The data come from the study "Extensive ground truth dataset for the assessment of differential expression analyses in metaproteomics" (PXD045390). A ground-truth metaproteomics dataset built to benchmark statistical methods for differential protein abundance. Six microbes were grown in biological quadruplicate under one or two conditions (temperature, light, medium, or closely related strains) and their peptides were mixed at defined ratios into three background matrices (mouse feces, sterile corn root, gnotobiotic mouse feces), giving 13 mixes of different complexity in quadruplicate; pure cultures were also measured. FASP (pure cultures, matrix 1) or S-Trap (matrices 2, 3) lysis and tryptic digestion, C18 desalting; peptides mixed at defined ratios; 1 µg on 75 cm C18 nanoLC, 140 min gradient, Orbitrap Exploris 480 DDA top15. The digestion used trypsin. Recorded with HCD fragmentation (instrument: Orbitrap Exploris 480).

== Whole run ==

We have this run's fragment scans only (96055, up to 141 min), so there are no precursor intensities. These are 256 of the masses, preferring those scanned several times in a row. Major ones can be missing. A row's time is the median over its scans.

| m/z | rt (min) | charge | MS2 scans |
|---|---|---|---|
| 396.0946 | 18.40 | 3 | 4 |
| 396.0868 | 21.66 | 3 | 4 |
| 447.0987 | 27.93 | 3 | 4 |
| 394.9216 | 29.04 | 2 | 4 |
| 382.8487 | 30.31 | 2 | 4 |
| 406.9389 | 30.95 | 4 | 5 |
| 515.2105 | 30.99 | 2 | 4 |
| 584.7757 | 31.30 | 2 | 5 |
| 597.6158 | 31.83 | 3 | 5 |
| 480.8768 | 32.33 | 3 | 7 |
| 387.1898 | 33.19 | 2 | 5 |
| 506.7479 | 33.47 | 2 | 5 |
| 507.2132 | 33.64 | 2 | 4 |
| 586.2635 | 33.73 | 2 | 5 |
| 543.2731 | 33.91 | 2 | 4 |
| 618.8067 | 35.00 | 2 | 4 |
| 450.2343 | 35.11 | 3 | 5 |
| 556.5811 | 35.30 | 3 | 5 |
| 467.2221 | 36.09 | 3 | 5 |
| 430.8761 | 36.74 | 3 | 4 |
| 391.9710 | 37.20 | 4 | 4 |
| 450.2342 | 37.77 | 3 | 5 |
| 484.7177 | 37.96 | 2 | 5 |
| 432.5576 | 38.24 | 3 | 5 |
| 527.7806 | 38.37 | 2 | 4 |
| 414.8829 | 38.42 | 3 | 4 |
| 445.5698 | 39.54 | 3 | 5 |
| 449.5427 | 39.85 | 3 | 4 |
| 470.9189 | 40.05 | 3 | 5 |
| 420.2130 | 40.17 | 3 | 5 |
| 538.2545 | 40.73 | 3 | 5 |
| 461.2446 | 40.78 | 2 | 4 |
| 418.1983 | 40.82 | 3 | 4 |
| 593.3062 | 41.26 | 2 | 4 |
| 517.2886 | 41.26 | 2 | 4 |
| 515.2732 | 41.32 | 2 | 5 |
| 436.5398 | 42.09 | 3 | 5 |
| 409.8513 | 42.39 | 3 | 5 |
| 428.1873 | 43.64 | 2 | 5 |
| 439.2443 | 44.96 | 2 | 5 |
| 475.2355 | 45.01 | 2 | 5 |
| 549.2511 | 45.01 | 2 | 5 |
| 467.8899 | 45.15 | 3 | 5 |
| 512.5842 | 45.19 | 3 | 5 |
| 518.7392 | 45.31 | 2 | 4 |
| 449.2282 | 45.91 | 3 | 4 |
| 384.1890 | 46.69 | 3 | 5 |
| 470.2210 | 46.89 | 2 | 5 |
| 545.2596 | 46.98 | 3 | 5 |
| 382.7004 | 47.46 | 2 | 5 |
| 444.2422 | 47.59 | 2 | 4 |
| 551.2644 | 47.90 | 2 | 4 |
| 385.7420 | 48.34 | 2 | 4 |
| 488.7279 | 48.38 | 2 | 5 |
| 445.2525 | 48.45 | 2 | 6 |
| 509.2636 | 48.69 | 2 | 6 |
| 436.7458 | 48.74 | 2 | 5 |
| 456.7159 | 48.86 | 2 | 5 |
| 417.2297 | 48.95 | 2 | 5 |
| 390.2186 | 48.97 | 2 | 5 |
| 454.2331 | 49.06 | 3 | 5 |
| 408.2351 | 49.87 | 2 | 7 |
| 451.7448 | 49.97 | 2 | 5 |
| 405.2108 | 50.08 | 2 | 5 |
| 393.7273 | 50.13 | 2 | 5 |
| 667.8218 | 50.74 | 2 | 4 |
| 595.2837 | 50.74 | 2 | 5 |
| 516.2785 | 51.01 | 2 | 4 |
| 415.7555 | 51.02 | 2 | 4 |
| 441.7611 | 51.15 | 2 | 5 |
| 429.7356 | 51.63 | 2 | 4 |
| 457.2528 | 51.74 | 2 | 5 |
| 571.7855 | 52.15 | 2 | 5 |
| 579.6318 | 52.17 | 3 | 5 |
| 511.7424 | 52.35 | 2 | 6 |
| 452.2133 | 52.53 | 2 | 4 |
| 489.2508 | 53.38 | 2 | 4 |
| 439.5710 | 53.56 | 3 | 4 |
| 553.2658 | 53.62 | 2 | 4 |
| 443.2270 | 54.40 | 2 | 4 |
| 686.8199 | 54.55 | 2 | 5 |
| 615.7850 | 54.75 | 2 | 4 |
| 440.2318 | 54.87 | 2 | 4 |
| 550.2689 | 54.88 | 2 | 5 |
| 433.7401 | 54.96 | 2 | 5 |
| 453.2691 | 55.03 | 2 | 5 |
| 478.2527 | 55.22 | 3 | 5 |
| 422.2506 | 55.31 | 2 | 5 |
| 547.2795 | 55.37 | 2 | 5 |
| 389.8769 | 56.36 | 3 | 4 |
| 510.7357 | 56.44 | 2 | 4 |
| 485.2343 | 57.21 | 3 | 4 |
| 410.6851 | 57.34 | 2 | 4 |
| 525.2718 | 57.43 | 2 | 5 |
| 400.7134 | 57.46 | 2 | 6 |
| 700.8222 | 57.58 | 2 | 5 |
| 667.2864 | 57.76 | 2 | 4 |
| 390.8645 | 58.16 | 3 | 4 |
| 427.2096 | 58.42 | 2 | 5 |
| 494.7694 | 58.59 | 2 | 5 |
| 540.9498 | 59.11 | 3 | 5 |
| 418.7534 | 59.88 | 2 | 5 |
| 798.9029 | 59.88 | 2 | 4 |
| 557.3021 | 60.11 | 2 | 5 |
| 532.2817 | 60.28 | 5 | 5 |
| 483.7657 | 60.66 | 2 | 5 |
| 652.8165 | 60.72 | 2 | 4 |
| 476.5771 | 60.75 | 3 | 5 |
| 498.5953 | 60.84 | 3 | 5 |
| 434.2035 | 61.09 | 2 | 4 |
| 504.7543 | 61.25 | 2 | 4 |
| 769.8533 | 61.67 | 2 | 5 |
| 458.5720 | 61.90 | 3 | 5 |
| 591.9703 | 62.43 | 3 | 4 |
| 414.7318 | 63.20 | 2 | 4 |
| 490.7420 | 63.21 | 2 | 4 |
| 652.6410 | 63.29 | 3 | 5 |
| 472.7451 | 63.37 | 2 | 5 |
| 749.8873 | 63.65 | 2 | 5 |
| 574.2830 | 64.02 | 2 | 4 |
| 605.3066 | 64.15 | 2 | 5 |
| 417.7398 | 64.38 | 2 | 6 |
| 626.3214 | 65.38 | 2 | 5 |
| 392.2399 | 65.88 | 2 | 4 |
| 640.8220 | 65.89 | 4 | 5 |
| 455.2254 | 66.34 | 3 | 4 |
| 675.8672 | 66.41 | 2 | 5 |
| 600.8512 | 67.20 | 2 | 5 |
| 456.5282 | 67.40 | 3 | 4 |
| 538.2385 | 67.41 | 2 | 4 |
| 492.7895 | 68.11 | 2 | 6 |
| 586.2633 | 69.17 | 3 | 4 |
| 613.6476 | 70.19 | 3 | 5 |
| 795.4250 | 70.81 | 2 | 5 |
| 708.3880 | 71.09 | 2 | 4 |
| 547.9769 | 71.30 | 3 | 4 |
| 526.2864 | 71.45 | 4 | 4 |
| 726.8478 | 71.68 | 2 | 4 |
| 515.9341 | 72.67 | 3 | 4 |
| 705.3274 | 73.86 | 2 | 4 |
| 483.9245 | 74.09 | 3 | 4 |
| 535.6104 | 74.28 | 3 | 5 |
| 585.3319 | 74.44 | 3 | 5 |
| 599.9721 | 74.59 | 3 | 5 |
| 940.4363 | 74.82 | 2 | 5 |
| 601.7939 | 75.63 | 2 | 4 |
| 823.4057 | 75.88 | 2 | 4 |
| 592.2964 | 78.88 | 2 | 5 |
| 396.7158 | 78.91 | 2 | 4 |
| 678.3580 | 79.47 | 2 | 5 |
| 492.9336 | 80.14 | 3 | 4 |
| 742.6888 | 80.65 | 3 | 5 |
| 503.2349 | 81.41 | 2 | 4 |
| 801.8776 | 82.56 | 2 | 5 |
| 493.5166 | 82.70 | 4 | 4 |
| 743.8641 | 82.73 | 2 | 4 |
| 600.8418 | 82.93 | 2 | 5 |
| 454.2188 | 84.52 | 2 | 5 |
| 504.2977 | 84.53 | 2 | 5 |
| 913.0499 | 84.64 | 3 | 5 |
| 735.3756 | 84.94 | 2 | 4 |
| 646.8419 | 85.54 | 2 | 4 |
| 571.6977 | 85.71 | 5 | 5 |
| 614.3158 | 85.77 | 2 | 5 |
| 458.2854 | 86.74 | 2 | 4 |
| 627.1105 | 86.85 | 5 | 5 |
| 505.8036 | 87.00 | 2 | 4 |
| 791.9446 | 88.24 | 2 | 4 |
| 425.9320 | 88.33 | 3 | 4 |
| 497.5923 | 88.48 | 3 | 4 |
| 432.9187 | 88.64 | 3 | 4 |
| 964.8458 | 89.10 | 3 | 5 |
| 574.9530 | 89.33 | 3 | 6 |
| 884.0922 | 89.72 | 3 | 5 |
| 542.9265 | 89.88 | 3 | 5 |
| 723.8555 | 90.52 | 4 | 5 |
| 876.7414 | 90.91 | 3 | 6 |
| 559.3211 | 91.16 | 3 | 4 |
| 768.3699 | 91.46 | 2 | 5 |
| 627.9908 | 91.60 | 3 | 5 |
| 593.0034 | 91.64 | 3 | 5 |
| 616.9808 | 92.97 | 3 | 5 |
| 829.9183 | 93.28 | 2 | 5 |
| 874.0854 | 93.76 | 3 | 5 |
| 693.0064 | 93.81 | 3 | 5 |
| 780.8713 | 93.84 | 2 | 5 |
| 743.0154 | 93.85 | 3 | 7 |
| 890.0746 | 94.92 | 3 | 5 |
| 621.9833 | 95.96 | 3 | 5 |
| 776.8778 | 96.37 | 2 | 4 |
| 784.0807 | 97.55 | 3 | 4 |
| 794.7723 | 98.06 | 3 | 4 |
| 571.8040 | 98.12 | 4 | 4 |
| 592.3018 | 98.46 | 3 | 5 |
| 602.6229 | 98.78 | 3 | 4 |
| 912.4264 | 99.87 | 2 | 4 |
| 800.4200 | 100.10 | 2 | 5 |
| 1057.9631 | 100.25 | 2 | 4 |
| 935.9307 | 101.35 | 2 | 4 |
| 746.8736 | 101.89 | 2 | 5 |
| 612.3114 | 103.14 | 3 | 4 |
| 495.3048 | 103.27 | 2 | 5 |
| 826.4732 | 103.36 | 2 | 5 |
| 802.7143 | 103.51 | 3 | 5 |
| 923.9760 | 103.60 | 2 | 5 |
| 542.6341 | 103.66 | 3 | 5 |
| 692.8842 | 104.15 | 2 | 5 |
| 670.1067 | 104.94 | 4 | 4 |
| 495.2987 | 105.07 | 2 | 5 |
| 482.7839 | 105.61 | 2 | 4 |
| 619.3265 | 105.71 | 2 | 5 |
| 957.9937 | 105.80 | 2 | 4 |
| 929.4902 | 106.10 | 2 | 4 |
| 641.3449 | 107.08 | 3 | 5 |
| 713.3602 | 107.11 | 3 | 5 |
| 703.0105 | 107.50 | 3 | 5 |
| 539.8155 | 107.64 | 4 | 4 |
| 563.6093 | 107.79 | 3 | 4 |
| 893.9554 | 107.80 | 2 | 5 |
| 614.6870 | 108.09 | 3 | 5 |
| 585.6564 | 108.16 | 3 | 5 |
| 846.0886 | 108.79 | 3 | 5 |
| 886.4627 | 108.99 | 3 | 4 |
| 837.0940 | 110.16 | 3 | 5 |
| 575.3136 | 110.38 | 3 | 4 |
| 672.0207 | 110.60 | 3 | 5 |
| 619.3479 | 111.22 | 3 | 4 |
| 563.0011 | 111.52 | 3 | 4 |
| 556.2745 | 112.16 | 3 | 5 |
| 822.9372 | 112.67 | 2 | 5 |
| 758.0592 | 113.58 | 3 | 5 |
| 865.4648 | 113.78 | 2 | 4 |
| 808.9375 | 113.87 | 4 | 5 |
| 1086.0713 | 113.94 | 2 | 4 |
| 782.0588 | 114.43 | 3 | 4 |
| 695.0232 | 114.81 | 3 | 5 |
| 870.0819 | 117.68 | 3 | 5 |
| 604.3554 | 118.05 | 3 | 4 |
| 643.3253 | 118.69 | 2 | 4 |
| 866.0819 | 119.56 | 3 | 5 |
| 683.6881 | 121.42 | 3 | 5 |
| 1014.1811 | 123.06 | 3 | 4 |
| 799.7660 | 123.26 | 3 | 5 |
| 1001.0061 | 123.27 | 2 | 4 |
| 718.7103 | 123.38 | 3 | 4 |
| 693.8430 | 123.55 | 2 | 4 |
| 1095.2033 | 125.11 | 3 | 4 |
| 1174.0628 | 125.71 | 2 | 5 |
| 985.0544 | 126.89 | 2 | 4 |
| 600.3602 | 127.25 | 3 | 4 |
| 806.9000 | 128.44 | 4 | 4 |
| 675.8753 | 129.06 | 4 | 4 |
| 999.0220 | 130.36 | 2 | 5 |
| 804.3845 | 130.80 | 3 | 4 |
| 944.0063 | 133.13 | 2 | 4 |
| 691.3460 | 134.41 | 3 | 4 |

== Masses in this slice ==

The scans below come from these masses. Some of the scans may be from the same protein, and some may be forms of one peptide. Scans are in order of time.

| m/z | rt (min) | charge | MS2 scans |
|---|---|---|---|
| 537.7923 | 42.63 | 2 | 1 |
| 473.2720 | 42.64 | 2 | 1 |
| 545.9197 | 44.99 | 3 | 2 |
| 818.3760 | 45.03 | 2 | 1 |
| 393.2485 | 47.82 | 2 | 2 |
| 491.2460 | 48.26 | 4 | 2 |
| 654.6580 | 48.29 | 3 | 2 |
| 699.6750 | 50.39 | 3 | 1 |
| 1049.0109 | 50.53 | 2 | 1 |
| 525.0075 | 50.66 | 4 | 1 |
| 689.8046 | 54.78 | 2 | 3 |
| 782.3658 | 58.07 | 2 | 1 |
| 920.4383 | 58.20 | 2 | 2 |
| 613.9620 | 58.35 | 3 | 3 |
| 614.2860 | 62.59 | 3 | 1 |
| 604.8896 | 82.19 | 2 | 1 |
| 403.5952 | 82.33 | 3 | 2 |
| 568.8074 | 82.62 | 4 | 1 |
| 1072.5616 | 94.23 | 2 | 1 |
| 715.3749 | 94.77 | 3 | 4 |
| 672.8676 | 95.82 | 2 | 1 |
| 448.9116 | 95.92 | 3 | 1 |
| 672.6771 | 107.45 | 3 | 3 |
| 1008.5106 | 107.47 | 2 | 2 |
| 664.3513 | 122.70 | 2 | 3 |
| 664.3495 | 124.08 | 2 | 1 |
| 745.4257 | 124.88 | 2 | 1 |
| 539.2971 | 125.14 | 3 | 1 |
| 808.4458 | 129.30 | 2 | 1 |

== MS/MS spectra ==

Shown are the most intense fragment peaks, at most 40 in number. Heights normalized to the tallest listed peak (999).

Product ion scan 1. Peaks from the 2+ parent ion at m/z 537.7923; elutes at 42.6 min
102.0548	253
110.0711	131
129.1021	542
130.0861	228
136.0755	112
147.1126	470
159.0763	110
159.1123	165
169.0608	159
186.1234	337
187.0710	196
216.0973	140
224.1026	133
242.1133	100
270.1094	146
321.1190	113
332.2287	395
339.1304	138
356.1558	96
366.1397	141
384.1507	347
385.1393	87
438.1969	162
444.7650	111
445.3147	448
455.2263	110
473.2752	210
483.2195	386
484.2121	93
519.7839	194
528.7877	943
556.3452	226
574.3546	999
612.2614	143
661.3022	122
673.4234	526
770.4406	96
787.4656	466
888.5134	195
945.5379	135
Peak annotations: y1+ (147.1126); y3+ (332.2287); y4+ (445.3147); y5+ (574.3546); y6+ (673.4234); y7+ (787.4656); y8+ (888.5134); y8++ (444.7650); y9+ (945.5379); y9++ (473.2752); b2+ (187.0710); y1-H2O+ (129.1021); y1-NH3+ (130.0861); y5-H2O+ (556.3452); y7-NH3+ (770.4406); b2-H2O+ (169.0608); b3-H2O+ (270.1094); b4-H2O+ (384.1507); b4-NH3+ (385.1393); b5-H2O+ (483.2195); b6-H2O+ (612.2614); a1+ (102.0548); a2+ (159.0763); p-H2O++ (528.7877); GK internal (186.1234); TN internal (216.0973)
Best hit: EGTNVELGKK (confidence 0.99)

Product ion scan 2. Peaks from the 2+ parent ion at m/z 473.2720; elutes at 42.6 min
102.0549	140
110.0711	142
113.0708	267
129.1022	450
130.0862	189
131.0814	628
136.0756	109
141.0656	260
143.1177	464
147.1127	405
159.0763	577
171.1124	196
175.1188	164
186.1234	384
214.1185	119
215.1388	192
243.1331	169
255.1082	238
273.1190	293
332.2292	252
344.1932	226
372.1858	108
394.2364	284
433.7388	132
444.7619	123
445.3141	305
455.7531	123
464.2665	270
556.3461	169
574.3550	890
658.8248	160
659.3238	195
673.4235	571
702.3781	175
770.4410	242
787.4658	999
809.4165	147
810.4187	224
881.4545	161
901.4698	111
Relative to scan 1, this peptide measures about 129.04 Da lighter. Recurring here: that scan's y1+, y3+, y4+, y5+, y6+, y7+ and y8++.
Peak annotations: y1+ (147.1127); y3+ (332.2292); y4+ (445.3141); y5+ (574.3550); y6+ (673.4235); y7+ (787.4658); y7++ (394.2364); y8++ (444.7619); b2+ (159.0763); b3+ (273.1190); b4+ (372.1858); y1-H2O+ (129.1022); y1-NH3+ (130.0862); y5-H2O+ (556.3461); y7-NH3+ (770.4410); b2-H2O+ (141.0656); b3-H2O+ (255.1082); a2+ (131.0814); a4+ (344.1932); p-H2O++ (464.2665); LG-CO internal (143.1177); LG internal (171.1124); GK internal (186.1234); NV internal (214.1185); EL-CO internal (215.1388); EL internal (243.1331); E immonium (102.0549)
Best hit: GTNVELGKK (confidence 0.99)

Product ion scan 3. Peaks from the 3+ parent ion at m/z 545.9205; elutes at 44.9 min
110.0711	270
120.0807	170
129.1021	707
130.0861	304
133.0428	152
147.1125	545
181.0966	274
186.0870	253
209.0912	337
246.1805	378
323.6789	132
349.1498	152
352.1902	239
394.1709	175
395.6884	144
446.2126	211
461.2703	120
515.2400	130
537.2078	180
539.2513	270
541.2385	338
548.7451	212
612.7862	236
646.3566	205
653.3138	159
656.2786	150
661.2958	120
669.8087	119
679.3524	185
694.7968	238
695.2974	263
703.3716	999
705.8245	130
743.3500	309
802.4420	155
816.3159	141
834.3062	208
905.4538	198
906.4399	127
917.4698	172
Peak annotations: y1+ (147.1125); y4+ (461.2703); y7+ (646.3566); y7++ (323.6789); y8+ (703.3716); y8++ (352.1902); y9+ (802.4420); y10+ (917.4698); y11++ (539.2513); y12++ (612.7862); y13++ (669.8087); b7+ (834.3062); y1-H2O+ (129.1021); y1-NH3+ (130.0861); y13-NH3++ (661.2958); b2-H2O+ (209.0912); b4-H2O+ (394.1709); b5-H2O+ (541.2385); AN internal (186.0870); F immonium (120.0807); C(cam) immonium (133.0428)
Best hit: EPANFC(+57.02)DVGGGAGKEK (confidence 0.99)

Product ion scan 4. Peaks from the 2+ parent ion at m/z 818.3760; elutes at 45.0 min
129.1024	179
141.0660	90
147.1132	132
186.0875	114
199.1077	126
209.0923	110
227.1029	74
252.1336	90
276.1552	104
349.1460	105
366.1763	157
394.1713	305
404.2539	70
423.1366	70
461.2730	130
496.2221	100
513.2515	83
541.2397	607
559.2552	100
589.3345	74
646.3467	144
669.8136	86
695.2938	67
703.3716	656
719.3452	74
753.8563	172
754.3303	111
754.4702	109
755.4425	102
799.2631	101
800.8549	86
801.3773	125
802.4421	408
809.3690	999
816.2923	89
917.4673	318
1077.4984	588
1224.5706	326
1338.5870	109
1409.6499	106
Same neutral mass as scan 3, in a different charge state and at about the same time. The peaks in common include that scan's y1+, y4+, y7+, y8+, y9+, y10+ and y13++.
Peak annotations: y1+ (147.1132); y2+ (276.1552); y3+ (404.2539); y4+ (461.2730); y6+ (589.3345); y7+ (646.3467); y8+ (703.3716); y9+ (802.4421); y10+ (917.4673); y11+ (1077.4984); y12+ (1224.5706); y13++ (669.8136); y14+ (1409.6499); y15++ (753.8563); b2+ (227.1029); b5+ (559.2552); y1-H2O+ (129.1024); b2-H2O+ (209.0923); b4-H2O+ (394.1713); b5-H2O+ (541.2397); b7-H2O+ (816.2923); a2+ (199.1077); p-H2O++ (809.3690); AN internal (186.0875); FC(+57.02)D internal (423.1366)
Best hit: EPANFC(+57.02)DVGGGAGKEK (confidence 0.99)

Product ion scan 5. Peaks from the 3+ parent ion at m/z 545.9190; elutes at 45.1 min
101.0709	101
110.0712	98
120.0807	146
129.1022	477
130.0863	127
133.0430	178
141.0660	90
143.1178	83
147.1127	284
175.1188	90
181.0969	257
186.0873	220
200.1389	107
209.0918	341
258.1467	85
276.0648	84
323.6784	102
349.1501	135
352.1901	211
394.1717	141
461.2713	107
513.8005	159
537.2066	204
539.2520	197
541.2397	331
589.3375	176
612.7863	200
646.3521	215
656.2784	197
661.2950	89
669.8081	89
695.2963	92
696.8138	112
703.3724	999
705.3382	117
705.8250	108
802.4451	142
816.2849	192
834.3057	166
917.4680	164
The same neutral mass as scan 4, at another charge and at about the same time. Recurring here: that scan's y1+, y4+, y7+, y8+, y9+, y10+ and y13++.
Peak annotations: y1+ (147.1127); y4+ (461.2713); y7+ (646.3521); y7++ (323.6784); y8+ (703.3724); y8++ (352.1901); y9+ (802.4451); y10+ (917.4680); y11++ (539.2520); y12++ (612.7863); y13++ (669.8081); b7+ (834.3057); y1-H2O+ (129.1022); y1-NH3+ (130.0863); y2-H2O+ (258.1467); y13-NH3++ (661.2950); y14-NH3++ (696.8138); b2-H2O+ (209.0918); b4-H2O+ (394.1717); b5-H2O+ (541.2397); AN internal (186.0873); C(+57.02)D internal (276.0648); F immonium (120.0807); C(cam) immonium (133.0430)
Best hit: EPANFC(+57.02)DVGGGAGKEK (confidence 0.99)

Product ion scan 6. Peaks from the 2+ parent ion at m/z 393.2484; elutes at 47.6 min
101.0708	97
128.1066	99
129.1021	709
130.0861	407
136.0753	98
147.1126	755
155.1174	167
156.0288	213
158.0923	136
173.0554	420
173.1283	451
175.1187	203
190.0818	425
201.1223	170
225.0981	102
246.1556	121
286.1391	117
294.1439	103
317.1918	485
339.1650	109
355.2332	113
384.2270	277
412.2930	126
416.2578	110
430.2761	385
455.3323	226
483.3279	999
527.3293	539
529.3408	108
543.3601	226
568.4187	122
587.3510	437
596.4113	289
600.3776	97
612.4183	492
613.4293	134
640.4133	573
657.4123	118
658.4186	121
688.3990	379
Peak annotations: y2+ (190.0818); b4+ (412.2930); b5+ (483.3279); b6+ (596.4113); y2-NH3+ (173.0554); y3-NH3+ (286.1391); a5+ (455.3323); a6+ (568.4187); IVAA internal (355.2332)
Best hit: KIVAAING (confidence 0.90)

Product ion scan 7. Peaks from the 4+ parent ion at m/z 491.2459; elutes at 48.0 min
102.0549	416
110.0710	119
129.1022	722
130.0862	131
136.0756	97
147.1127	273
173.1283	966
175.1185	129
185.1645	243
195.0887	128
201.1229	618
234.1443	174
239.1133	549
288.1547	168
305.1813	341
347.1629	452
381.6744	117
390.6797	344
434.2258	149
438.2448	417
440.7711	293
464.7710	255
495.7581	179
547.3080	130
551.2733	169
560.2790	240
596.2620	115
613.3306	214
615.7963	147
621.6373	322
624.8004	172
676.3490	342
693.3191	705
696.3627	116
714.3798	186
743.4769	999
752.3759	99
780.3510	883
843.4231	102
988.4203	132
Peak annotations: y1+ (147.1127); y2+ (234.1443); y3+ (305.1813); y4+ (434.2258); y5+ (547.3080); y6+ (676.3490); y8++ (438.2448); y9++ (495.7581); y10++ (560.2790); y11++ (624.8004); y16+++ (621.6373); b5+ (613.3306); b6+ (714.3798); b7+ (843.4231); y1-H2O+ (129.1022); y1-NH3+ (130.0862); y3-NH3+ (288.1547); y10-H2O++ (551.2733); y11-H2O++ (615.7963); b6-H2O+ (696.3627); a2+ (185.1645); E immonium (102.0549)
Best hit: VLRDETEEDAKEIEASK (confidence 0.99)

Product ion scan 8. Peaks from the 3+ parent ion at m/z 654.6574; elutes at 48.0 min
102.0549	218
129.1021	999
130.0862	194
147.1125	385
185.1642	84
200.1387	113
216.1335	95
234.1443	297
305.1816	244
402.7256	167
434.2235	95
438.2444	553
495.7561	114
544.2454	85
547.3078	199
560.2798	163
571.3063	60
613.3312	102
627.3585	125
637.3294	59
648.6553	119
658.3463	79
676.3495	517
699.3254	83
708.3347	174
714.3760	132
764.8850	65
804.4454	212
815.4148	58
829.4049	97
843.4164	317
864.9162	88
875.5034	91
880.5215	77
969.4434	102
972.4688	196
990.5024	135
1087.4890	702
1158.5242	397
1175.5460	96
The same neutral mass as scan 7, at another charge and at about the same time. The peaks in common include that scan's y2+, y3+, y4+, y5+, y6+, y8++, y9++ and y10++.
Peak annotations: y1+ (147.1125); y2+ (234.1443); y3+ (305.1816); y4+ (434.2235); y5+ (547.3078); y6+ (676.3495); y7+ (804.4454); y7++ (402.7256); y8++ (438.2444); y9+ (990.5024); y9++ (495.7561); y10++ (560.2798); b5+ (613.3312); b6+ (714.3760); b7+ (843.4164); b8+ (972.4688); b9+ (1087.4890); b9++ (544.2454); b10+ (1158.5242); b12++ (708.3347); b14++ (829.4049); b15++ (864.9162); y1-H2O+ (129.1021); y1-NH3+ (130.0862); y2-H2O+ (216.1335); b12-H2O++ (699.3254); a2+ (185.1642); p-H2O+++ (648.6553); AK internal (200.1387); E immonium (102.0549)
Best hit: VLRDETEEDAKEIEASK (confidence 0.99)

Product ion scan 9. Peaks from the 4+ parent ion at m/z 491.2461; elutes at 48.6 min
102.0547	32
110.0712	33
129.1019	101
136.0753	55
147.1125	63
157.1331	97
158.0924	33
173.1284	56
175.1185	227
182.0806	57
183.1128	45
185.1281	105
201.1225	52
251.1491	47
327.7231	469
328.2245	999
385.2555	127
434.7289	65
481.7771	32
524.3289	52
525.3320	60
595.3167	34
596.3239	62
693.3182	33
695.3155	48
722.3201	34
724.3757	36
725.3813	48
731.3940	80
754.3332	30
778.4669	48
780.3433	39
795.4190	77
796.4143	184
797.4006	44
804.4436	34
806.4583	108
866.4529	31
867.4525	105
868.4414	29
Peak annotations: y1+ (147.1125); y7+ (804.4436); y1-H2O+ (129.1019); b5-H2O+ (595.3167); E immonium (102.0547)
Best hit: VLRDETEEDAKEIEASK (confidence 0.60)

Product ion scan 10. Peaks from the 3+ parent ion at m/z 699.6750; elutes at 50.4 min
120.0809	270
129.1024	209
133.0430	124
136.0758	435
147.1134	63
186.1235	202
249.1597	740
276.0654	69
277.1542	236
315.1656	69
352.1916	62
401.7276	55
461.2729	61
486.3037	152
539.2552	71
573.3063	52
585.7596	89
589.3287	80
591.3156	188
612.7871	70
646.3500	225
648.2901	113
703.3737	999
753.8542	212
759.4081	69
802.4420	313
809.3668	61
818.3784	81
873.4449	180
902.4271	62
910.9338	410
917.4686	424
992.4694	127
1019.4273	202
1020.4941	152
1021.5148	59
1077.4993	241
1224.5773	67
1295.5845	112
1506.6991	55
Against scan 3, this peptide measures about 461.26 Da heavier. Recurring here: that scan's y4+, y7+, y8+, y8++, y9+, y10+, y11++ and y12++. Moved by the same mass: scan 3's b7+ to 1295.5845 (b11+ here).
Peak annotations: y1+ (147.1134); y4+ (461.2729); y6+ (589.3287); y7+ (646.3500); y8+ (703.3737); y8++ (352.1916); y9+ (802.4420); y9++ (401.7276); y10+ (917.4686); y11+ (1077.4993); y11++ (539.2552); y12+ (1224.5773); y12++ (612.7871); y15+ (1506.6991); y15++ (753.8542); y16++ (818.3784); y18++ (910.9338); y19++ (992.4694); b2+ (277.1542); b5+ (591.3156); b7+ (759.4081); b8+ (873.4449); b11+ (1295.5845); b11++ (648.2901); y1-H2O+ (129.1024); y7-NH3++ (315.1656); y16-H2O++ (809.3668); b5-H2O+ (573.3063); b18-H2O++ (902.4271); a2+ (249.1597); GK internal (186.1235); C(+57.02)D internal (276.0654); F immonium (120.0809); C(cam) immonium (133.0430); Y immonium (136.0758)
Best hit: LYGKEPANFC(+57.02)DVGGGAGKEK (confidence 0.99)

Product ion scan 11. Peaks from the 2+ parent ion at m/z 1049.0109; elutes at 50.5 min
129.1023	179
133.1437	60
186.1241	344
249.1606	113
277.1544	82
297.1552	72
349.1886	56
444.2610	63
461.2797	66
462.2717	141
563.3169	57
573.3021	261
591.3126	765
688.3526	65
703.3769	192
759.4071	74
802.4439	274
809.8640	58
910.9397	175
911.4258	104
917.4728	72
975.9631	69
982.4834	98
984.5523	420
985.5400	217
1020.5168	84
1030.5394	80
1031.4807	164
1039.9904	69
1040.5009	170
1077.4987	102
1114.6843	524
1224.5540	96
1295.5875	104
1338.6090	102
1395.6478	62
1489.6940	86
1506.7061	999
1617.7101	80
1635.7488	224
Same neutral mass as scan 10, in a different charge state and at about the same time. Shared peaks include that scan's y4+, y8+, y9+, y10+, y11+, y12+, y15+ and y18++.
Peak annotations: y4+ (461.2797); y8+ (703.3769); y9+ (802.4439); y10+ (917.4728); y11+ (1077.4987); y12+ (1224.5540); y13+ (1338.6090); y15+ (1506.7061); y16+ (1635.7488); y18++ (910.9397); b2+ (277.1544); b4+ (462.2717); b5+ (591.3126); b7+ (759.4071); b9+ (1020.5168); b11+ (1295.5875); b18++ (911.4258); b19++ (975.9631); y1-H2O+ (129.1023); y15-NH3+ (1489.6940); y16-H2O+ (1617.7101); b4-H2O+ (444.2610); b5-H2O+ (573.3021); b16-H2O++ (809.8640); a2+ (249.1606); a5+ (563.3169); p-H2O++ (1039.9904); p-NH3++ (1040.5009); GK internal (186.1241); YGK internal (349.1886)
Best hit: LYGKEPANFC(+57.02)DVGGGAGKEK (confidence 0.99)

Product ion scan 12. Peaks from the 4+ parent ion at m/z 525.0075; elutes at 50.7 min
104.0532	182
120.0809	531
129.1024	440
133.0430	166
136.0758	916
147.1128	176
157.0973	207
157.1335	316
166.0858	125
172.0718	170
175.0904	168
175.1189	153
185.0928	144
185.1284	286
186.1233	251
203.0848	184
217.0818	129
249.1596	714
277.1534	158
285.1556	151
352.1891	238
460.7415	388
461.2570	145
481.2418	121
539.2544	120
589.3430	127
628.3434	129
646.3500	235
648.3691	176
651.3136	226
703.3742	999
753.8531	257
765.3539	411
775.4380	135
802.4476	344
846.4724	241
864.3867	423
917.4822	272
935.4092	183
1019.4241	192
Same neutral mass as scan 10, in a different charge state and at about the same time. Shared peaks include that scan's y1+, y7+, y8+, y8++, y9+, y10+, y11++ and y15++.
Peak annotations: y1+ (147.1128); y7+ (646.3500); y8+ (703.3742); y8++ (352.1891); y9+ (802.4476); y10+ (917.4822); y11++ (539.2544); y15++ (753.8531); b2+ (277.1534); y1-H2O+ (129.1024); y7-H2O+ (628.3434); a2+ (249.1596); VG internal (157.0973); GGG internal (172.0718); GK internal (186.1233); F immonium (120.0809); C(cam) immonium (133.0430); Y immonium (136.0758)
Best hit: LYGKEPANFC(+57.02)DVGGGAGKEK (confidence 0.90)

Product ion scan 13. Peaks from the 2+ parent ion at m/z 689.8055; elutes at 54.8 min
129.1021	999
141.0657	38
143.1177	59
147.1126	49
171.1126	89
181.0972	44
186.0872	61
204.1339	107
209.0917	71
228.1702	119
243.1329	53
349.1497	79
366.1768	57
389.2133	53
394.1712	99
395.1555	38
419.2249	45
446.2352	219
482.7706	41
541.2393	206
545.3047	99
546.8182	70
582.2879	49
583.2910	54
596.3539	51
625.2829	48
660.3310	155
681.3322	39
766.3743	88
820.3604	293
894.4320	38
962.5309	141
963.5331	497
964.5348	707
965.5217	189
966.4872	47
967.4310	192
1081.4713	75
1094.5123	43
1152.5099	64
Compared with scan 5, the neutral mass is about 257.14 Da lighter. Recurring here: scan 5's y1+. Moved by the same mass: scan 5's y4+ to 204.1339 (y2+ here), y7+ to 389.2133 (y5+ here), y8+ to 446.2352 (y6+ here), y9+ to 545.3047 (y7+ here), y10+ to 660.3310 (y8+ here).
Peak annotations: y1+ (147.1126); y2+ (204.1339); y5+ (389.2133); y6+ (446.2352); y7+ (545.3047); y8+ (660.3310); y9+ (820.3604); y10+ (967.4310); y11+ (1081.4713); y11++ (541.2393); y12+ (1152.5099); y13++ (625.2829); y1-H2O+ (129.1021); b2-H2O+ (209.0917); b4-H2O+ (394.1712); b4-NH3+ (395.1555); GGA internal (186.0872)
Best hit: EPANFC(+57.02)DVGGGAGK (confidence 0.99)

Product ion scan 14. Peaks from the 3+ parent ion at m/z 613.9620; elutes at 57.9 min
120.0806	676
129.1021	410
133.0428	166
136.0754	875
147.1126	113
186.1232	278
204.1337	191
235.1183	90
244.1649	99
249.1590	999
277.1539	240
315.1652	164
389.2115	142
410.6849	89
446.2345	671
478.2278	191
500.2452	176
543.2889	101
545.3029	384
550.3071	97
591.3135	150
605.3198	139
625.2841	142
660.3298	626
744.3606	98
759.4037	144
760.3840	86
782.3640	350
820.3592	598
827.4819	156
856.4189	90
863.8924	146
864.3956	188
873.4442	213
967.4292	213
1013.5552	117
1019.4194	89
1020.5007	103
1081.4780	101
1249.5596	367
Relative to scan 12, the neutral mass is about 257.14 Da lighter. Recurring here: that scan's b2+ and y1+. Shifted by that mass, divided by the ion's charge: that scan's y7+ to 389.2115 (y5+ here), y8+ to 446.2345 (y6+ here), y9+ to 545.3029 (y7+ here), y10+ to 660.3298 (y8+ here), y11++ to 410.6849 (y9++ here).
Peak annotations: y1+ (147.1126); y2+ (204.1337); y5+ (389.2115); y6+ (446.2345); y7+ (545.3029); y8+ (660.3298); y9+ (820.3592); y9++ (410.6849); y10+ (967.4292); y11+ (1081.4780); y13+ (1249.5596); y13++ (625.2841); y16++ (782.3640); y17++ (863.8924); b2+ (277.1539); b5+ (591.3135); b7+ (759.4037); b8+ (873.4442); y1-H2O+ (129.1021); y2-H2O+ (186.1232); y4-NH3+ (315.1652); b8-NH3+ (856.4189); a2+ (249.1590); YGKE internal (478.2278); F immonium (120.0806); C(cam) immonium (133.0428); Y immonium (136.0754); y17++ isotope (864.3956)
Best hit: LYGKEPANFC(+57.02)DVGGGAGK (confidence 0.99)

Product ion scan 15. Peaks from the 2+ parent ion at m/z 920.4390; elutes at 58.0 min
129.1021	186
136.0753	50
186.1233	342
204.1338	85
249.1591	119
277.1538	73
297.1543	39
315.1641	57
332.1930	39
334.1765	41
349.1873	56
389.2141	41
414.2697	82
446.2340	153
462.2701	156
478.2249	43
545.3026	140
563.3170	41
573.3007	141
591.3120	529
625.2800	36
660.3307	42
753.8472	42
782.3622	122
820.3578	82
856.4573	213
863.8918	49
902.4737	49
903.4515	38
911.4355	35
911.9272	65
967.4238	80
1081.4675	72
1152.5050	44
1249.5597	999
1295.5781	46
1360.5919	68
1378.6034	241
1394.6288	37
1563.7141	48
Same neutral mass as scan 14, in a different charge state and at about the same time. Recurring here: that scan's y8+, y9+, y10+, y11+, y13+, y13++, y16++ and y17++.
Peak annotations: y2+ (204.1338); y4+ (332.1930); y5+ (389.2141); y6+ (446.2340); y7+ (545.3026); y8+ (660.3307); y9+ (820.3578); y10+ (967.4238); y11+ (1081.4675); y12+ (1152.5050); y13+ (1249.5597); y13++ (625.2800); y14+ (1378.6034); y15++ (753.8472); y16+ (1563.7141); y16++ (782.3622); y17++ (863.8918); b2+ (277.1538); b3+ (334.1765); b4+ (462.2701); b5+ (591.3120); b11+ (1295.5781); b12+ (1394.6288); y1-H2O+ (129.1021); y2-H2O+ (186.1233); y4-NH3+ (315.1641); y14-H2O+ (1360.5919); b5-H2O+ (573.3007); a2+ (249.1591); a5+ (563.3170); p-H2O++ (911.4355); p-NH3++ (911.9272); YGK internal (349.1873); YGKE internal (478.2249); Y immonium (136.0753)
Best hit: LYGKEPANFC(+57.02)DVGGGAGK (confidence 0.99)

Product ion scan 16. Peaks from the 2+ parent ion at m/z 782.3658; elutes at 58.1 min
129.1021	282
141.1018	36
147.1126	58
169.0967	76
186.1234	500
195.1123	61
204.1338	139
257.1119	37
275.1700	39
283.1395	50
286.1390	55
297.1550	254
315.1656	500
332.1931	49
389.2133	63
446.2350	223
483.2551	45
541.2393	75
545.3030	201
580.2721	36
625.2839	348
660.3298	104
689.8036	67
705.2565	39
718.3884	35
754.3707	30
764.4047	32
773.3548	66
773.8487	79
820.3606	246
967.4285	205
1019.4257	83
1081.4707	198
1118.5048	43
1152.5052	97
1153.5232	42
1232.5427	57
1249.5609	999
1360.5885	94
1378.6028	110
Relative to scan 13, the neutral mass is about 185.12 Da heavier. The peaks in common include that scan's y7+, y8+, y9+, y10+, y11+, y11++, y12+ and y13++.
Peak annotations: y1+ (147.1126); y2+ (204.1338); y3+ (275.1700); y4+ (332.1931); y5+ (389.2133); y6+ (446.2350); y7+ (545.3030); y8+ (660.3298); y9+ (820.3606); y10+ (967.4285); y11+ (1081.4707); y11++ (541.2393); y12+ (1152.5052); y13+ (1249.5609); y13++ (625.2839); y14+ (1378.6028); y14++ (689.8036); b2+ (186.1234); b3+ (315.1656); b5+ (483.2551); b9+ (1019.4257); b12+ (1232.5427); b14+ (1360.5885); y1-H2O+ (129.1021); b2-NH3+ (169.0967); b3-H2O+ (297.1550); b6-NH3+ (580.2721); p-H2O++ (773.3548); p-NH3++ (773.8487); PAN internal (283.1395)
Best hit: GKEPANFC(+57.02)DVGGGAGK (confidence 0.99)

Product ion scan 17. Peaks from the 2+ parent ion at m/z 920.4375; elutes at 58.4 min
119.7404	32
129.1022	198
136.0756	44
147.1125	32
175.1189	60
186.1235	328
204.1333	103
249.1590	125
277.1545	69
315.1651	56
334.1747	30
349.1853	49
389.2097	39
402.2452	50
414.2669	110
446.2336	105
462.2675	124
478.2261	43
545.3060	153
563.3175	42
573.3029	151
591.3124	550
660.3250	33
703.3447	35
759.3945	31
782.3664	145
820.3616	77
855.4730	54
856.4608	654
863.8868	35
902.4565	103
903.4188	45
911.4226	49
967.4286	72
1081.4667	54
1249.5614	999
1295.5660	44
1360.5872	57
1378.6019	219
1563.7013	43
Same precursor as scan 15 and at about the same time. Recurring here: scan 15's y9+, y10+, y11+, y13+, y14+, y16+, y16++ and y17++.
Peak annotations: y1+ (147.1125); y2+ (204.1333); y5+ (389.2097); y6+ (446.2336); y7+ (545.3060); y8+ (660.3250); y9+ (820.3616); y10+ (967.4286); y11+ (1081.4667); y13+ (1249.5614); y14+ (1378.6019); y16+ (1563.7013); y16++ (782.3664); y17++ (863.8868); b2+ (277.1545); b3+ (334.1747); b4+ (462.2675); b5+ (591.3124); b7+ (759.3945); b11+ (1295.5660); y1-H2O+ (129.1022); y2-H2O+ (186.1235); y4-NH3+ (315.1651); y14-H2O+ (1360.5872); b5-H2O+ (573.3029); a2+ (249.1590); a5+ (563.3175); p-H2O++ (911.4226); YGK internal (349.1853); YGKE internal (478.2261); Y immonium (136.0756)
Best hit: LYGKEPANFC(+57.02)DVGGGAGK (confidence 0.99)

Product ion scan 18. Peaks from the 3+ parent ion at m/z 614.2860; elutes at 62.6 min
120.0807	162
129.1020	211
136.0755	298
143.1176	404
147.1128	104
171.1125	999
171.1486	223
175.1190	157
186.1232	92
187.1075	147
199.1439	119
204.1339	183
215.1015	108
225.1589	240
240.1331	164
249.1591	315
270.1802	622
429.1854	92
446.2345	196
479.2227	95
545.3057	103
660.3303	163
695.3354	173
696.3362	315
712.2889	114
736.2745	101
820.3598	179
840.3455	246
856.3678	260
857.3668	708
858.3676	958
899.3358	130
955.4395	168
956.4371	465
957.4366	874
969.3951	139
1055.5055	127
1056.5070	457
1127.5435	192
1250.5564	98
Compared with scan 14, this peptide measures about 0.97 Da heavier. Shared peaks include that scan's y1+, y2+, y6+, y7+, y8+ and y9+. Shifted by that mass: that scan's y13+ to 1250.5564.
Peak annotations: y1+ (147.1128); y2+ (204.1339); y6+ (446.2345); y7+ (545.3057); y8+ (660.3303); y9+ (820.3598); y13+ (1250.5564); y1-H2O+ (129.1020); y2-H2O+ (186.1232); y2-NH3+ (187.1075); a2+ (249.1591); F immonium (120.0807); Y immonium (136.0755)
Best hit: LYGKEPAN(+0.98)FC(+57.02)DVGGGAGK (confidence 0.75)

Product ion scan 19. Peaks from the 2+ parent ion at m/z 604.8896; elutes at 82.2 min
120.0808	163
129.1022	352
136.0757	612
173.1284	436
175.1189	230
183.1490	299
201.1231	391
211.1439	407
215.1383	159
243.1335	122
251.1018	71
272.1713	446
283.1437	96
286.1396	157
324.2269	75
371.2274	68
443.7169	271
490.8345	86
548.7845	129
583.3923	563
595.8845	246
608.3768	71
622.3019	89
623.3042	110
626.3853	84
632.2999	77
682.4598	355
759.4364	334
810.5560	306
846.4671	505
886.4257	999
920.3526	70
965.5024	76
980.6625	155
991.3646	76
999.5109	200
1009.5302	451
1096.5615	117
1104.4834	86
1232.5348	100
Peak annotations: y1+ (175.1189); y5+ (583.3923); y6+ (682.4598); y7+ (810.5560); y9+ (980.6625); y9++ (490.8345); b3+ (286.1396); b6+ (626.3853); b6-H2O+ (608.3768); a2+ (201.1231); p-H2O++ (595.8845)
Best hit: EVGLKVPLVVR (confidence 0.99)
Probable co-eluting peptide: IPLPELNEER (2+), giving b2+ (211.1439); b3+ (324.2269); y7+ (886.4257); y8+ (999.5109); y9+ (1096.5615)

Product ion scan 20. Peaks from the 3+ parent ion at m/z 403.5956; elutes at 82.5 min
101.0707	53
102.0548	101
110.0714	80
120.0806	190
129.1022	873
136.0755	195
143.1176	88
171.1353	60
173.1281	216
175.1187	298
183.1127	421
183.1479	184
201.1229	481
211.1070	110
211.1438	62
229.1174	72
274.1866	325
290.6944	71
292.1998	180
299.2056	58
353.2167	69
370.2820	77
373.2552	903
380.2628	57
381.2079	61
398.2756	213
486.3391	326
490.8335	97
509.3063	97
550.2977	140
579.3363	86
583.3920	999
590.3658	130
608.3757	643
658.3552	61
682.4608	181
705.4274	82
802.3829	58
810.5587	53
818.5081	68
Same neutral mass as scan 19, at another charge and at about the same time. Shared peaks include scan 19's y1+, y5+, y6+, y7+ and y9++.
Peak annotations: y1+ (175.1187); y2+ (274.1866); y3+ (373.2552); y4+ (486.3391); y5+ (583.3920); y5++ (292.1998); y6+ (682.4608); y7+ (810.5587); y9++ (490.8335); b2+ (229.1174); b2-H2O+ (211.1070); b5-H2O+ (509.3063); b6-H2O+ (608.3757); b7-H2O+ (705.4274); b7-H2O++ (353.2167); b8-H2O+ (818.5081); a1+ (102.0548); a2+ (201.1229); PL-CO internal (183.1479); PL internal (211.1438); GLK internal (299.2056); VGLK internal (398.2756)
Best hit: EVGLKVPLVVR (confidence 0.99)

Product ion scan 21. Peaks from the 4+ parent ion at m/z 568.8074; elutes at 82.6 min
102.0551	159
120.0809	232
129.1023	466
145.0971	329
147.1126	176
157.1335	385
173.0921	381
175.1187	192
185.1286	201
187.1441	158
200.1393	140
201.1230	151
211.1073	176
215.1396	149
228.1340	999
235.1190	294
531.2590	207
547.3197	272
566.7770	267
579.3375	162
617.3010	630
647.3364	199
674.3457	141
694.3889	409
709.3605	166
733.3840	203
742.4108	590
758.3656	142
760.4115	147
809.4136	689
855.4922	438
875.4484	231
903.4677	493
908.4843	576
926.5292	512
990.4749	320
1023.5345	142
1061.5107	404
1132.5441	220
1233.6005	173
Peak annotations: y1+ (147.1126); y6+ (647.3364); y8+ (875.4484); y9+ (990.4749); y10+ (1061.5107); y10++ (531.2590); y11+ (1132.5441); y11++ (566.7770); y12+ (1233.6005); y12++ (617.3010); y14++ (709.3605); b7+ (742.4108); b8+ (855.4922); b9+ (926.5292); y1-H2O+ (129.1023); E immonium (102.0551)
Best hit: KILNESGLAITAADDLDDAAKK (confidence 0.99)
Probable co-eluting peptide: LNVDFTTVAR (2+), giving y1+ (175.1187); b2+ (228.1340); y5+ (547.3197); y6+ (694.3889); y7+ (809.4136); y8+ (908.4843)

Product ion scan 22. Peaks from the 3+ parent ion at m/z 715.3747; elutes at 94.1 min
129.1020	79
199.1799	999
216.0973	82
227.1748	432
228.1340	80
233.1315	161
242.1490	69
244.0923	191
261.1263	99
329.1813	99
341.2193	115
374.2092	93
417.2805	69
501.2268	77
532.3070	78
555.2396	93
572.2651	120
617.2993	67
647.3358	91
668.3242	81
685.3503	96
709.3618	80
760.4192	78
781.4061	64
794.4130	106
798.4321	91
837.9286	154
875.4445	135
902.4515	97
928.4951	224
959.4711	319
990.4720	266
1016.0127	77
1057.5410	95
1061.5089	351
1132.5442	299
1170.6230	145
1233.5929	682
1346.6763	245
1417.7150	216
Against scan 21, the neutral mass is about 128.10 Da lighter. Recurring here: scan 21's y6+, y8+, y9+, y10+, y11+, y12+, y12++ and y14++. Moved by the same mass: scan 21's b9+ to 798.4321 (b8+ here).
Peak annotations: y4+ (417.2805); y5+ (532.3070); y6+ (647.3358); y7+ (760.4192); y8+ (875.4445); y9+ (990.4720); y10+ (1061.5089); y11+ (1132.5442); y12+ (1233.5929); y12++ (617.2993); y13+ (1346.6763); y14+ (1417.7150); y14++ (709.3618); y16++ (794.4130); y17++ (837.9286); y18++ (902.4515); y19++ (959.4711); y20++ (1016.0127); b2+ (227.1748); b3+ (341.2193); b8+ (798.4321); y1-H2O+ (129.1020); b8-NH3+ (781.4061); a2+ (199.1799); NE-CO internal (216.0973); LN internal (228.1340); GLA internal (242.1490); NE internal (244.0923); SGLA internal (329.1813)
Best hit: ILNESGLAITAADDLDDAAKK (confidence 0.99)
Probable co-eluting peptide: M(+15.99)ILEPDVVEIEK (2+), giving b2+ (261.1263); b3+ (374.2092); y8+ (928.4951); y9+ (1057.5410); y10+ (1170.6230)

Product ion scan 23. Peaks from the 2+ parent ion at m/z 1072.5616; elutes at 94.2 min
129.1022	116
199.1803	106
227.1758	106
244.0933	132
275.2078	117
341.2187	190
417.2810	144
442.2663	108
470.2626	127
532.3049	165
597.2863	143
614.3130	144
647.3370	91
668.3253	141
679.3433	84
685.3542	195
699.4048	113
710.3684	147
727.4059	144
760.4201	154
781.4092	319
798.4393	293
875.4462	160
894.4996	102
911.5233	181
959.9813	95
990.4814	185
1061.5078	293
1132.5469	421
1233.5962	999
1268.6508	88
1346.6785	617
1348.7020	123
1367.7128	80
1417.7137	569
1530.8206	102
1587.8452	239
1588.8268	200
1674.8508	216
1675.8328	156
The same neutral mass as scan 22, at another charge and at about the same time. Shared peaks include that scan's y7+, y8+, y9+, y10+, y11+, y12+, y13+ and y14+.
Peak annotations: y2+ (275.2078); y4+ (417.2810); y5+ (532.3049); y6+ (647.3370); y7+ (760.4201); y8+ (875.4462); y9+ (990.4814); y10+ (1061.5078); y11+ (1132.5469); y12+ (1233.5962); y13+ (1346.6785); y14+ (1417.7137); y15+ (1530.8206); y16+ (1587.8452); y17+ (1674.8508); b2+ (227.1758); b3+ (341.2187); b4+ (470.2626); b6+ (614.3130); b7+ (727.4059); b8+ (798.4393); b9+ (911.5233); y1-H2O+ (129.1022); b6-NH3+ (597.2863); b7-NH3+ (710.3684); b8-NH3+ (781.4092); b9-NH3+ (894.4996); a2+ (199.1803); a4+ (442.2663); a7+ (699.4048); NE internal (244.0933)
Best hit: ILNESGLAITAADDLDDAAKK (confidence 0.99)

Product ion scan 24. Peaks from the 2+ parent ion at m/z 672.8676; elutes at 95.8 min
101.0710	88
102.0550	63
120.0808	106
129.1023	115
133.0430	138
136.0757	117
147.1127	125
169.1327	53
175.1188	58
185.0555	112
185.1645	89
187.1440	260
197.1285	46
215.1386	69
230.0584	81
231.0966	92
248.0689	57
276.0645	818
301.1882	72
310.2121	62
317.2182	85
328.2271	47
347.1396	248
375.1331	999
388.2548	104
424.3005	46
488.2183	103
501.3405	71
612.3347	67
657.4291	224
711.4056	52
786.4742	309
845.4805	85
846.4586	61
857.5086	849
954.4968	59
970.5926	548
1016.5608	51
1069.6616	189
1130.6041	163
Peak annotations: y1+ (147.1127); y3+ (317.2182); y4+ (388.2548); y5+ (501.3405); y7+ (657.4291); y8+ (786.4742); y9+ (857.5086); y10+ (970.5926); y11+ (1069.6616); b2+ (276.0645); b3+ (375.1331); b4+ (488.2183); y1-H2O+ (129.1023); a1+ (133.0430); a2+ (248.0689); a3+ (347.1396); E immonium (102.0550)
Best hit: C(+57.02)DVIAEGVIAAVK (confidence 0.90)

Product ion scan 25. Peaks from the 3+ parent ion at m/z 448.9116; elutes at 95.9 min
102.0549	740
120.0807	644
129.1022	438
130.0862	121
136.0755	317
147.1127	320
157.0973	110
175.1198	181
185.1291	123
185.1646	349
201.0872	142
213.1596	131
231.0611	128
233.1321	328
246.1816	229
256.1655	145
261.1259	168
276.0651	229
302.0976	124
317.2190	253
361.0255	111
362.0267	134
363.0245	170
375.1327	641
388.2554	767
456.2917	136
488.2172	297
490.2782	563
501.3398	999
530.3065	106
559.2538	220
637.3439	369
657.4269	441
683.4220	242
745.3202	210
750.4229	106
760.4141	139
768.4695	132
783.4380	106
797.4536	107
Same neutral mass as scan 24, at another charge and at about the same time. Shared peaks include that scan's b2+, b3+, b4+, y1+, y3+, y4+, y5+ and y7+.
Peak annotations: y1+ (147.1127); y2+ (246.1816); y3+ (317.2190); y4+ (388.2554); y5+ (501.3398); y7+ (657.4269); b2+ (276.0651); b3+ (375.1327); b4+ (488.2172); b5+ (559.2538); b7+ (745.3202); y1-H2O+ (129.1022); y1-NH3+ (130.0862); GV internal (157.0973); IA internal (185.1291); VI-CO internal (185.1646); AE internal (201.0872); VI internal (213.1596); IAA internal (256.1655); E immonium (102.0549)
Best hit: C(+57.02)DVIAEGVIAAVK (confidence 0.99)

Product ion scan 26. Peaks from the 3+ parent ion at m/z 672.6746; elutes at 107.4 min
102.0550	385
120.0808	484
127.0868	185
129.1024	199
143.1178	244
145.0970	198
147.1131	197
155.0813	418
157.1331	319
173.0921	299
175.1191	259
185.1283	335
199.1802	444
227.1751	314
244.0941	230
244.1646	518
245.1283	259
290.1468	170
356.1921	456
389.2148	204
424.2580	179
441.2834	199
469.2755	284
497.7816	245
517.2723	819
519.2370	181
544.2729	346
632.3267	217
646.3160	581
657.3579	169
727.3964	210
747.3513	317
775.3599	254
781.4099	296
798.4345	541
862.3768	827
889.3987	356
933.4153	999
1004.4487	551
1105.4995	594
Compared with scan 22, the neutral mass is about 128.10 Da lighter. Recurring here: scan 22's b2+ and b8+. Shifted by that mass: scan 22's y6+ to 519.2370 (y5+ here), y7+ to 632.3267 (y6+ here), y8+ to 747.3513 (y7+ here), y9+ to 862.3768 (y8+ here), y10+ to 933.4153 (y9+ here).
Peak annotations: y1+ (147.1131); y3++ (145.0970); y5+ (519.2370); y6+ (632.3267); y7+ (747.3513); y8+ (862.3768); y9+ (933.4153); y10+ (1004.4487); y11+ (1105.4995); b2+ (227.1751); b7+ (727.3964); b8+ (798.4345); y1-H2O+ (129.1024); b8-NH3+ (781.4099); a2+ (199.1802); TA-H2O internal (155.0813); LA-CO internal (157.1331); TA internal (173.0921); LA internal (185.1283); NE internal (244.0941); E immonium (102.0550)
Best hit: ILNESGLAITAADDLDDAAK (confidence 0.99)

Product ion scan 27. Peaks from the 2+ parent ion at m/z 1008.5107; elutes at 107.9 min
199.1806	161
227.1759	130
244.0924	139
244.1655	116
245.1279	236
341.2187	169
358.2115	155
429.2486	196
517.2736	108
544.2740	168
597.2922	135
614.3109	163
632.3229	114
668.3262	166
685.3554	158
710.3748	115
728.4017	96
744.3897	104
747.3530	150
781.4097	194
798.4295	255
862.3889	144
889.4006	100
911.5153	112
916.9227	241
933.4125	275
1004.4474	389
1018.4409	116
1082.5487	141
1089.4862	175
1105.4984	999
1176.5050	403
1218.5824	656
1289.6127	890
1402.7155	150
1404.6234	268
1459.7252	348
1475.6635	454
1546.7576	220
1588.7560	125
Same neutral mass as scan 26, at another charge and at about the same time. Recurring here: that scan's b2+, b8+, y6+, y7+, y8+, y9+, y10+ and y11+.
Peak annotations: y6+ (632.3229); y7+ (747.3530); y8+ (862.3889); y9+ (933.4125); y10+ (1004.4474); y11+ (1105.4984); y12+ (1218.5824); y13+ (1289.6127); y14+ (1402.7155); y15+ (1459.7252); y16+ (1546.7576); b2+ (227.1759); b3+ (341.2187); b6+ (614.3109); b8+ (798.4295); b9+ (911.5153); b6-NH3+ (597.2922); b7-NH3+ (710.3748); b8-NH3+ (781.4097); a2+ (199.1806); NE internal (244.0924)
Best hit: ILNESGLAITAADDLDDAAK (confidence 0.99)
Probable co-eluting peptide: IAPFIADLSAENEEGAVDR (2+), giving b4+ (429.2486); y5+ (517.2736); y8+ (889.4006); y9+ (1018.4409); y11+ (1176.5050); y13+ (1404.6234); y14+ (1475.6635)

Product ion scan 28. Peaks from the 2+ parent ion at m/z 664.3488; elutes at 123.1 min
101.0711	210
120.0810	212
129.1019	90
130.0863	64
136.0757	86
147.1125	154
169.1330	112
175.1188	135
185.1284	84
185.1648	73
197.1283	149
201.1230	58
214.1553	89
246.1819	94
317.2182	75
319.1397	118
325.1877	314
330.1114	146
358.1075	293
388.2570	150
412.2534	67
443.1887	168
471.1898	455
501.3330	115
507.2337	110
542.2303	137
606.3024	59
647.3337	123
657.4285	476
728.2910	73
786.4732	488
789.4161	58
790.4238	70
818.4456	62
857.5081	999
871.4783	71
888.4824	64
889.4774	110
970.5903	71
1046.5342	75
Relative to scan 25, this peptide measures about 17.03 Da lighter. Shared peaks include scan 25's y1+, y2+, y3+, y4+, y5+ and y7+. Shifted by that mass: that scan's b3+ to 358.1075, b4+ to 471.1898, b5+ to 542.2303, b7+ to 728.2910.
Peak annotations: y1+ (147.1125); y2+ (246.1819); y3+ (317.2182); y4+ (388.2570); y5+ (501.3330); y7+ (657.4285); y8+ (786.4732); y9+ (857.5081); y10+ (970.5903); b3+ (358.1075); b4+ (471.1898); b5+ (542.2303); b7+ (728.2910); y1-H2O+ (129.1019); y1-NH3+ (130.0863); a3+ (330.1114); IA internal (185.1284)
Best hit: C(+39.99)DVIAEGVIAAVK (confidence 0.70)

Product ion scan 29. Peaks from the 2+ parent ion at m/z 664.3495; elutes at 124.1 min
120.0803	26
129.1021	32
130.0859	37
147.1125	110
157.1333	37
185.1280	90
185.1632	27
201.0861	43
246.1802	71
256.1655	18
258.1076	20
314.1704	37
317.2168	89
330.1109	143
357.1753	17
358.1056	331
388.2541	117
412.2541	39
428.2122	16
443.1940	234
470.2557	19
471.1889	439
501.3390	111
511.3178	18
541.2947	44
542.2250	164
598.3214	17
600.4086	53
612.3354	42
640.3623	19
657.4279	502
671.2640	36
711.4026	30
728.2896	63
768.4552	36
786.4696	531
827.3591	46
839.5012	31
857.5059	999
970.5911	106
Compared with scan 25, this peptide measures about 17.03 Da lighter. Shared peaks include that scan's y1+, y2+, y3+, y4+, y5+ and y7+. Shifted by that mass: scan 25's b3+ to 358.1056, b4+ to 471.1889, b5+ to 542.2250, b7+ to 728.2896.
Peak annotations: y1+ (147.1125); y2+ (246.1802); y3+ (317.2168); y4+ (388.2541); y5+ (501.3390); y6+ (600.4086); y7+ (657.4279); y8+ (786.4696); y9+ (857.5059); y10+ (970.5911); b3+ (358.1056); b4+ (471.1889); b5+ (542.2250); b6+ (671.2640); b7+ (728.2896); b8+ (827.3591); y1-H2O+ (129.1021); y1-NH3+ (130.0859); y8-H2O+ (768.4552); y9-H2O+ (839.5012); a3+ (330.1109); a4+ (443.1940); IA-CO internal (157.1333); IA internal (185.1280); AE internal (201.0861); IAA internal (256.1655); AEG internal (258.1076); IAE internal (314.1704); AEGV internal (357.1753)
Best hit: C(+39.99)DVIAEGVIAAVK (confidence 0.70)

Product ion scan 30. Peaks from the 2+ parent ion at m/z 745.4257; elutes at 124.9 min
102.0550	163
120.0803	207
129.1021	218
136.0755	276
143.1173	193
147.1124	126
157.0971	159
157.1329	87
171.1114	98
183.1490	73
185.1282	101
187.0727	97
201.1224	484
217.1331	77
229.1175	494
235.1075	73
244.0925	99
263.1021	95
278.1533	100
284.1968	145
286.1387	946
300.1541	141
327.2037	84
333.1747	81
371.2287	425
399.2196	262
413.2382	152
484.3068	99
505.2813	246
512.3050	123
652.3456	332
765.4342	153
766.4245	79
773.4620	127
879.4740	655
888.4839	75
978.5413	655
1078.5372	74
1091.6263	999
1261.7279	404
Peak annotations: y1+ (147.1124); y2+ (278.1533); y5+ (505.2813); y6+ (652.3456); y7+ (765.4342); y8+ (879.4740); y9+ (978.5413); y10+ (1091.6263); y12+ (1261.7279); b2+ (229.1175); b3+ (286.1387); b4+ (399.2196); b5+ (512.3050); y1-H2O+ (129.1021); a2+ (201.1224); a4+ (371.2287); GI-CO internal (143.1173); GI internal (171.1114); EG internal (187.0727); GIL internal (284.1968); EGI internal (300.1541); LVN internal (327.2037); EGIL internal (413.2382); E immonium (102.0550); F immonium (120.0803)
Best hit: VEGILVNIFGGIMK (confidence 0.99)

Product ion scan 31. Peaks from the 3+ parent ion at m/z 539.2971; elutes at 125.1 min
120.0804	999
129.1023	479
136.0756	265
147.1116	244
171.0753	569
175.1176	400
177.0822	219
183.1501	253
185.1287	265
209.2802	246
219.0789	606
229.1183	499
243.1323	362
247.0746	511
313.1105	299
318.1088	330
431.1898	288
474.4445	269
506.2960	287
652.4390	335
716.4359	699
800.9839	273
Peak annotations: y1+ (147.1116); y4+ (506.2960); y6+ (716.4359); b2+ (247.0746); b3+ (318.1088); b4+ (431.1898); y1-H2O+ (129.1023); a2+ (219.0789)
Best hit: DMALLEINPLIVM(+15.99)K (confidence 0.90)

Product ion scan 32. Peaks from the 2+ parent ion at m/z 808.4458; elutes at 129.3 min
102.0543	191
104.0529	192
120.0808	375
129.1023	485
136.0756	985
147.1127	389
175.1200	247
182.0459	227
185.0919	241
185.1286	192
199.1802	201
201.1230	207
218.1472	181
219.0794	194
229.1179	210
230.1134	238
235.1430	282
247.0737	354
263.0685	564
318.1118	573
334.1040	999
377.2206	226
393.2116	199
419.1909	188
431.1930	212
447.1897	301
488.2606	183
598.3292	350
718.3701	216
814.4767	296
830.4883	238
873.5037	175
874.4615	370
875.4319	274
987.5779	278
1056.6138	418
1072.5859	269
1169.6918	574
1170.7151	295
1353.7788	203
Peak annotations: y1+ (147.1127); y3+ (377.2206); y7+ (814.4767); y9+ (1056.6138); y10+ (1169.6918); b2+ (263.0685); b3+ (334.1040); b4+ (447.1897); y1-H2O+ (129.1023); E immonium (102.0543); M immonium (104.0529)
Best hit: DM(+15.99)ALLEINPLIVMK (confidence 0.99)

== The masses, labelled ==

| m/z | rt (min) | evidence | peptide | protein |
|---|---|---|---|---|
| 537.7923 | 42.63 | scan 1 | EGTNVELGKK | sucC |
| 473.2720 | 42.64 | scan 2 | GTNVELGKK | sucC |
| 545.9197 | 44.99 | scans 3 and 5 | EPANFC(+57.02)DVGGGAGKEK | sucC |
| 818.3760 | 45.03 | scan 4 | EPANFC(+57.02)DVGGGAGKEK | sucC |
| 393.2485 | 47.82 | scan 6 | KIVAAING | sucC |
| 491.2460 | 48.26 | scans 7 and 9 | VLRDETEEDAKEIEASK | sucC |
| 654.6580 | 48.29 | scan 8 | VLRDETEEDAKEIEASK | sucC |
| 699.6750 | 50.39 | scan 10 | LYGKEPANFC(+57.02)DVGGGAGKEK | sucC |
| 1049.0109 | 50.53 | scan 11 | LYGKEPANFC(+57.02)DVGGGAGKEK | sucC |
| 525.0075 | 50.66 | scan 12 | LYGKEPANFC(+57.02)DVGGGAGKEK | sucC |
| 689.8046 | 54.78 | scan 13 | EPANFC(+57.02)DVGGGAGK | sucC |
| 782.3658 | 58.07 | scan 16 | GKEPANFC(+57.02)DVGGGAGK | sucC |
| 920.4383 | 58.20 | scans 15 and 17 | LYGKEPANFC(+57.02)DVGGGAGK | sucC |
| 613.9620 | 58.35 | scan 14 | LYGKEPANFC(+57.02)DVGGGAGK | sucC |
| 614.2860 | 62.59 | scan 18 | LYGKEPAN(+0.98)FC(+57.02)DVGGGAGK (uncertain) | sucC, if the peptide is right |
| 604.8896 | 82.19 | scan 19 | EVGLKVPLVVR | sucC |
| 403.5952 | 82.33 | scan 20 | EVGLKVPLVVR | sucC |
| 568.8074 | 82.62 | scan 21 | KILNESGLAITAADDLDDAAKK | sucC |
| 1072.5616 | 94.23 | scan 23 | ILNESGLAITAADDLDDAAKK | sucC |
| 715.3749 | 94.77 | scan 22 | ILNESGLAITAADDLDDAAKK | sucC |
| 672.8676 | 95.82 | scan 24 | C(+57.02)DVIAEGVIAAVK | sucC |
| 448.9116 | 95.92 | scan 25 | C(+57.02)DVIAEGVIAAVK | sucC |
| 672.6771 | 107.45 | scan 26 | ILNESGLAITAADDLDDAAK | sucC |
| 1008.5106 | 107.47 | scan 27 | ILNESGLAITAADDLDDAAK | sucC |
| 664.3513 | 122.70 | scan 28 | C(+39.99)DVIAEGVIAAVK (uncertain) | sucC, if the peptide is right |
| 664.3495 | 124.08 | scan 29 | C(+39.99)DVIAEGVIAAVK (uncertain) | sucC, if the peptide is right |
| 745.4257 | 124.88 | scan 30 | VEGILVNIFGGIMK | sucC |
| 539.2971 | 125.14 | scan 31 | DMALLEINPLIVM(+15.99)K | sucC |
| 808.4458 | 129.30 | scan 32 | DM(+15.99)ALLEINPLIVMK | sucC |

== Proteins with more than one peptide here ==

- Scans 1, 2, 3, 4, 5, 6, 7, 8, 10, 11, 12, 13, 14, 15, 16, 17, 19, 20, 21, 22, 23, 24, 25, 26, 27, 30, 31 and 32: 16 peptides of Succinate--CoA ligase [ADP-forming] subunit beta (sucC, Q1MAW1, Rhizobium johnstonii). These scans cover residues 202-215, 241-257, 288-307, 321-358 and 360-397 of its 397 residues. Scans 9, 18, 28 and 29 may belong here too.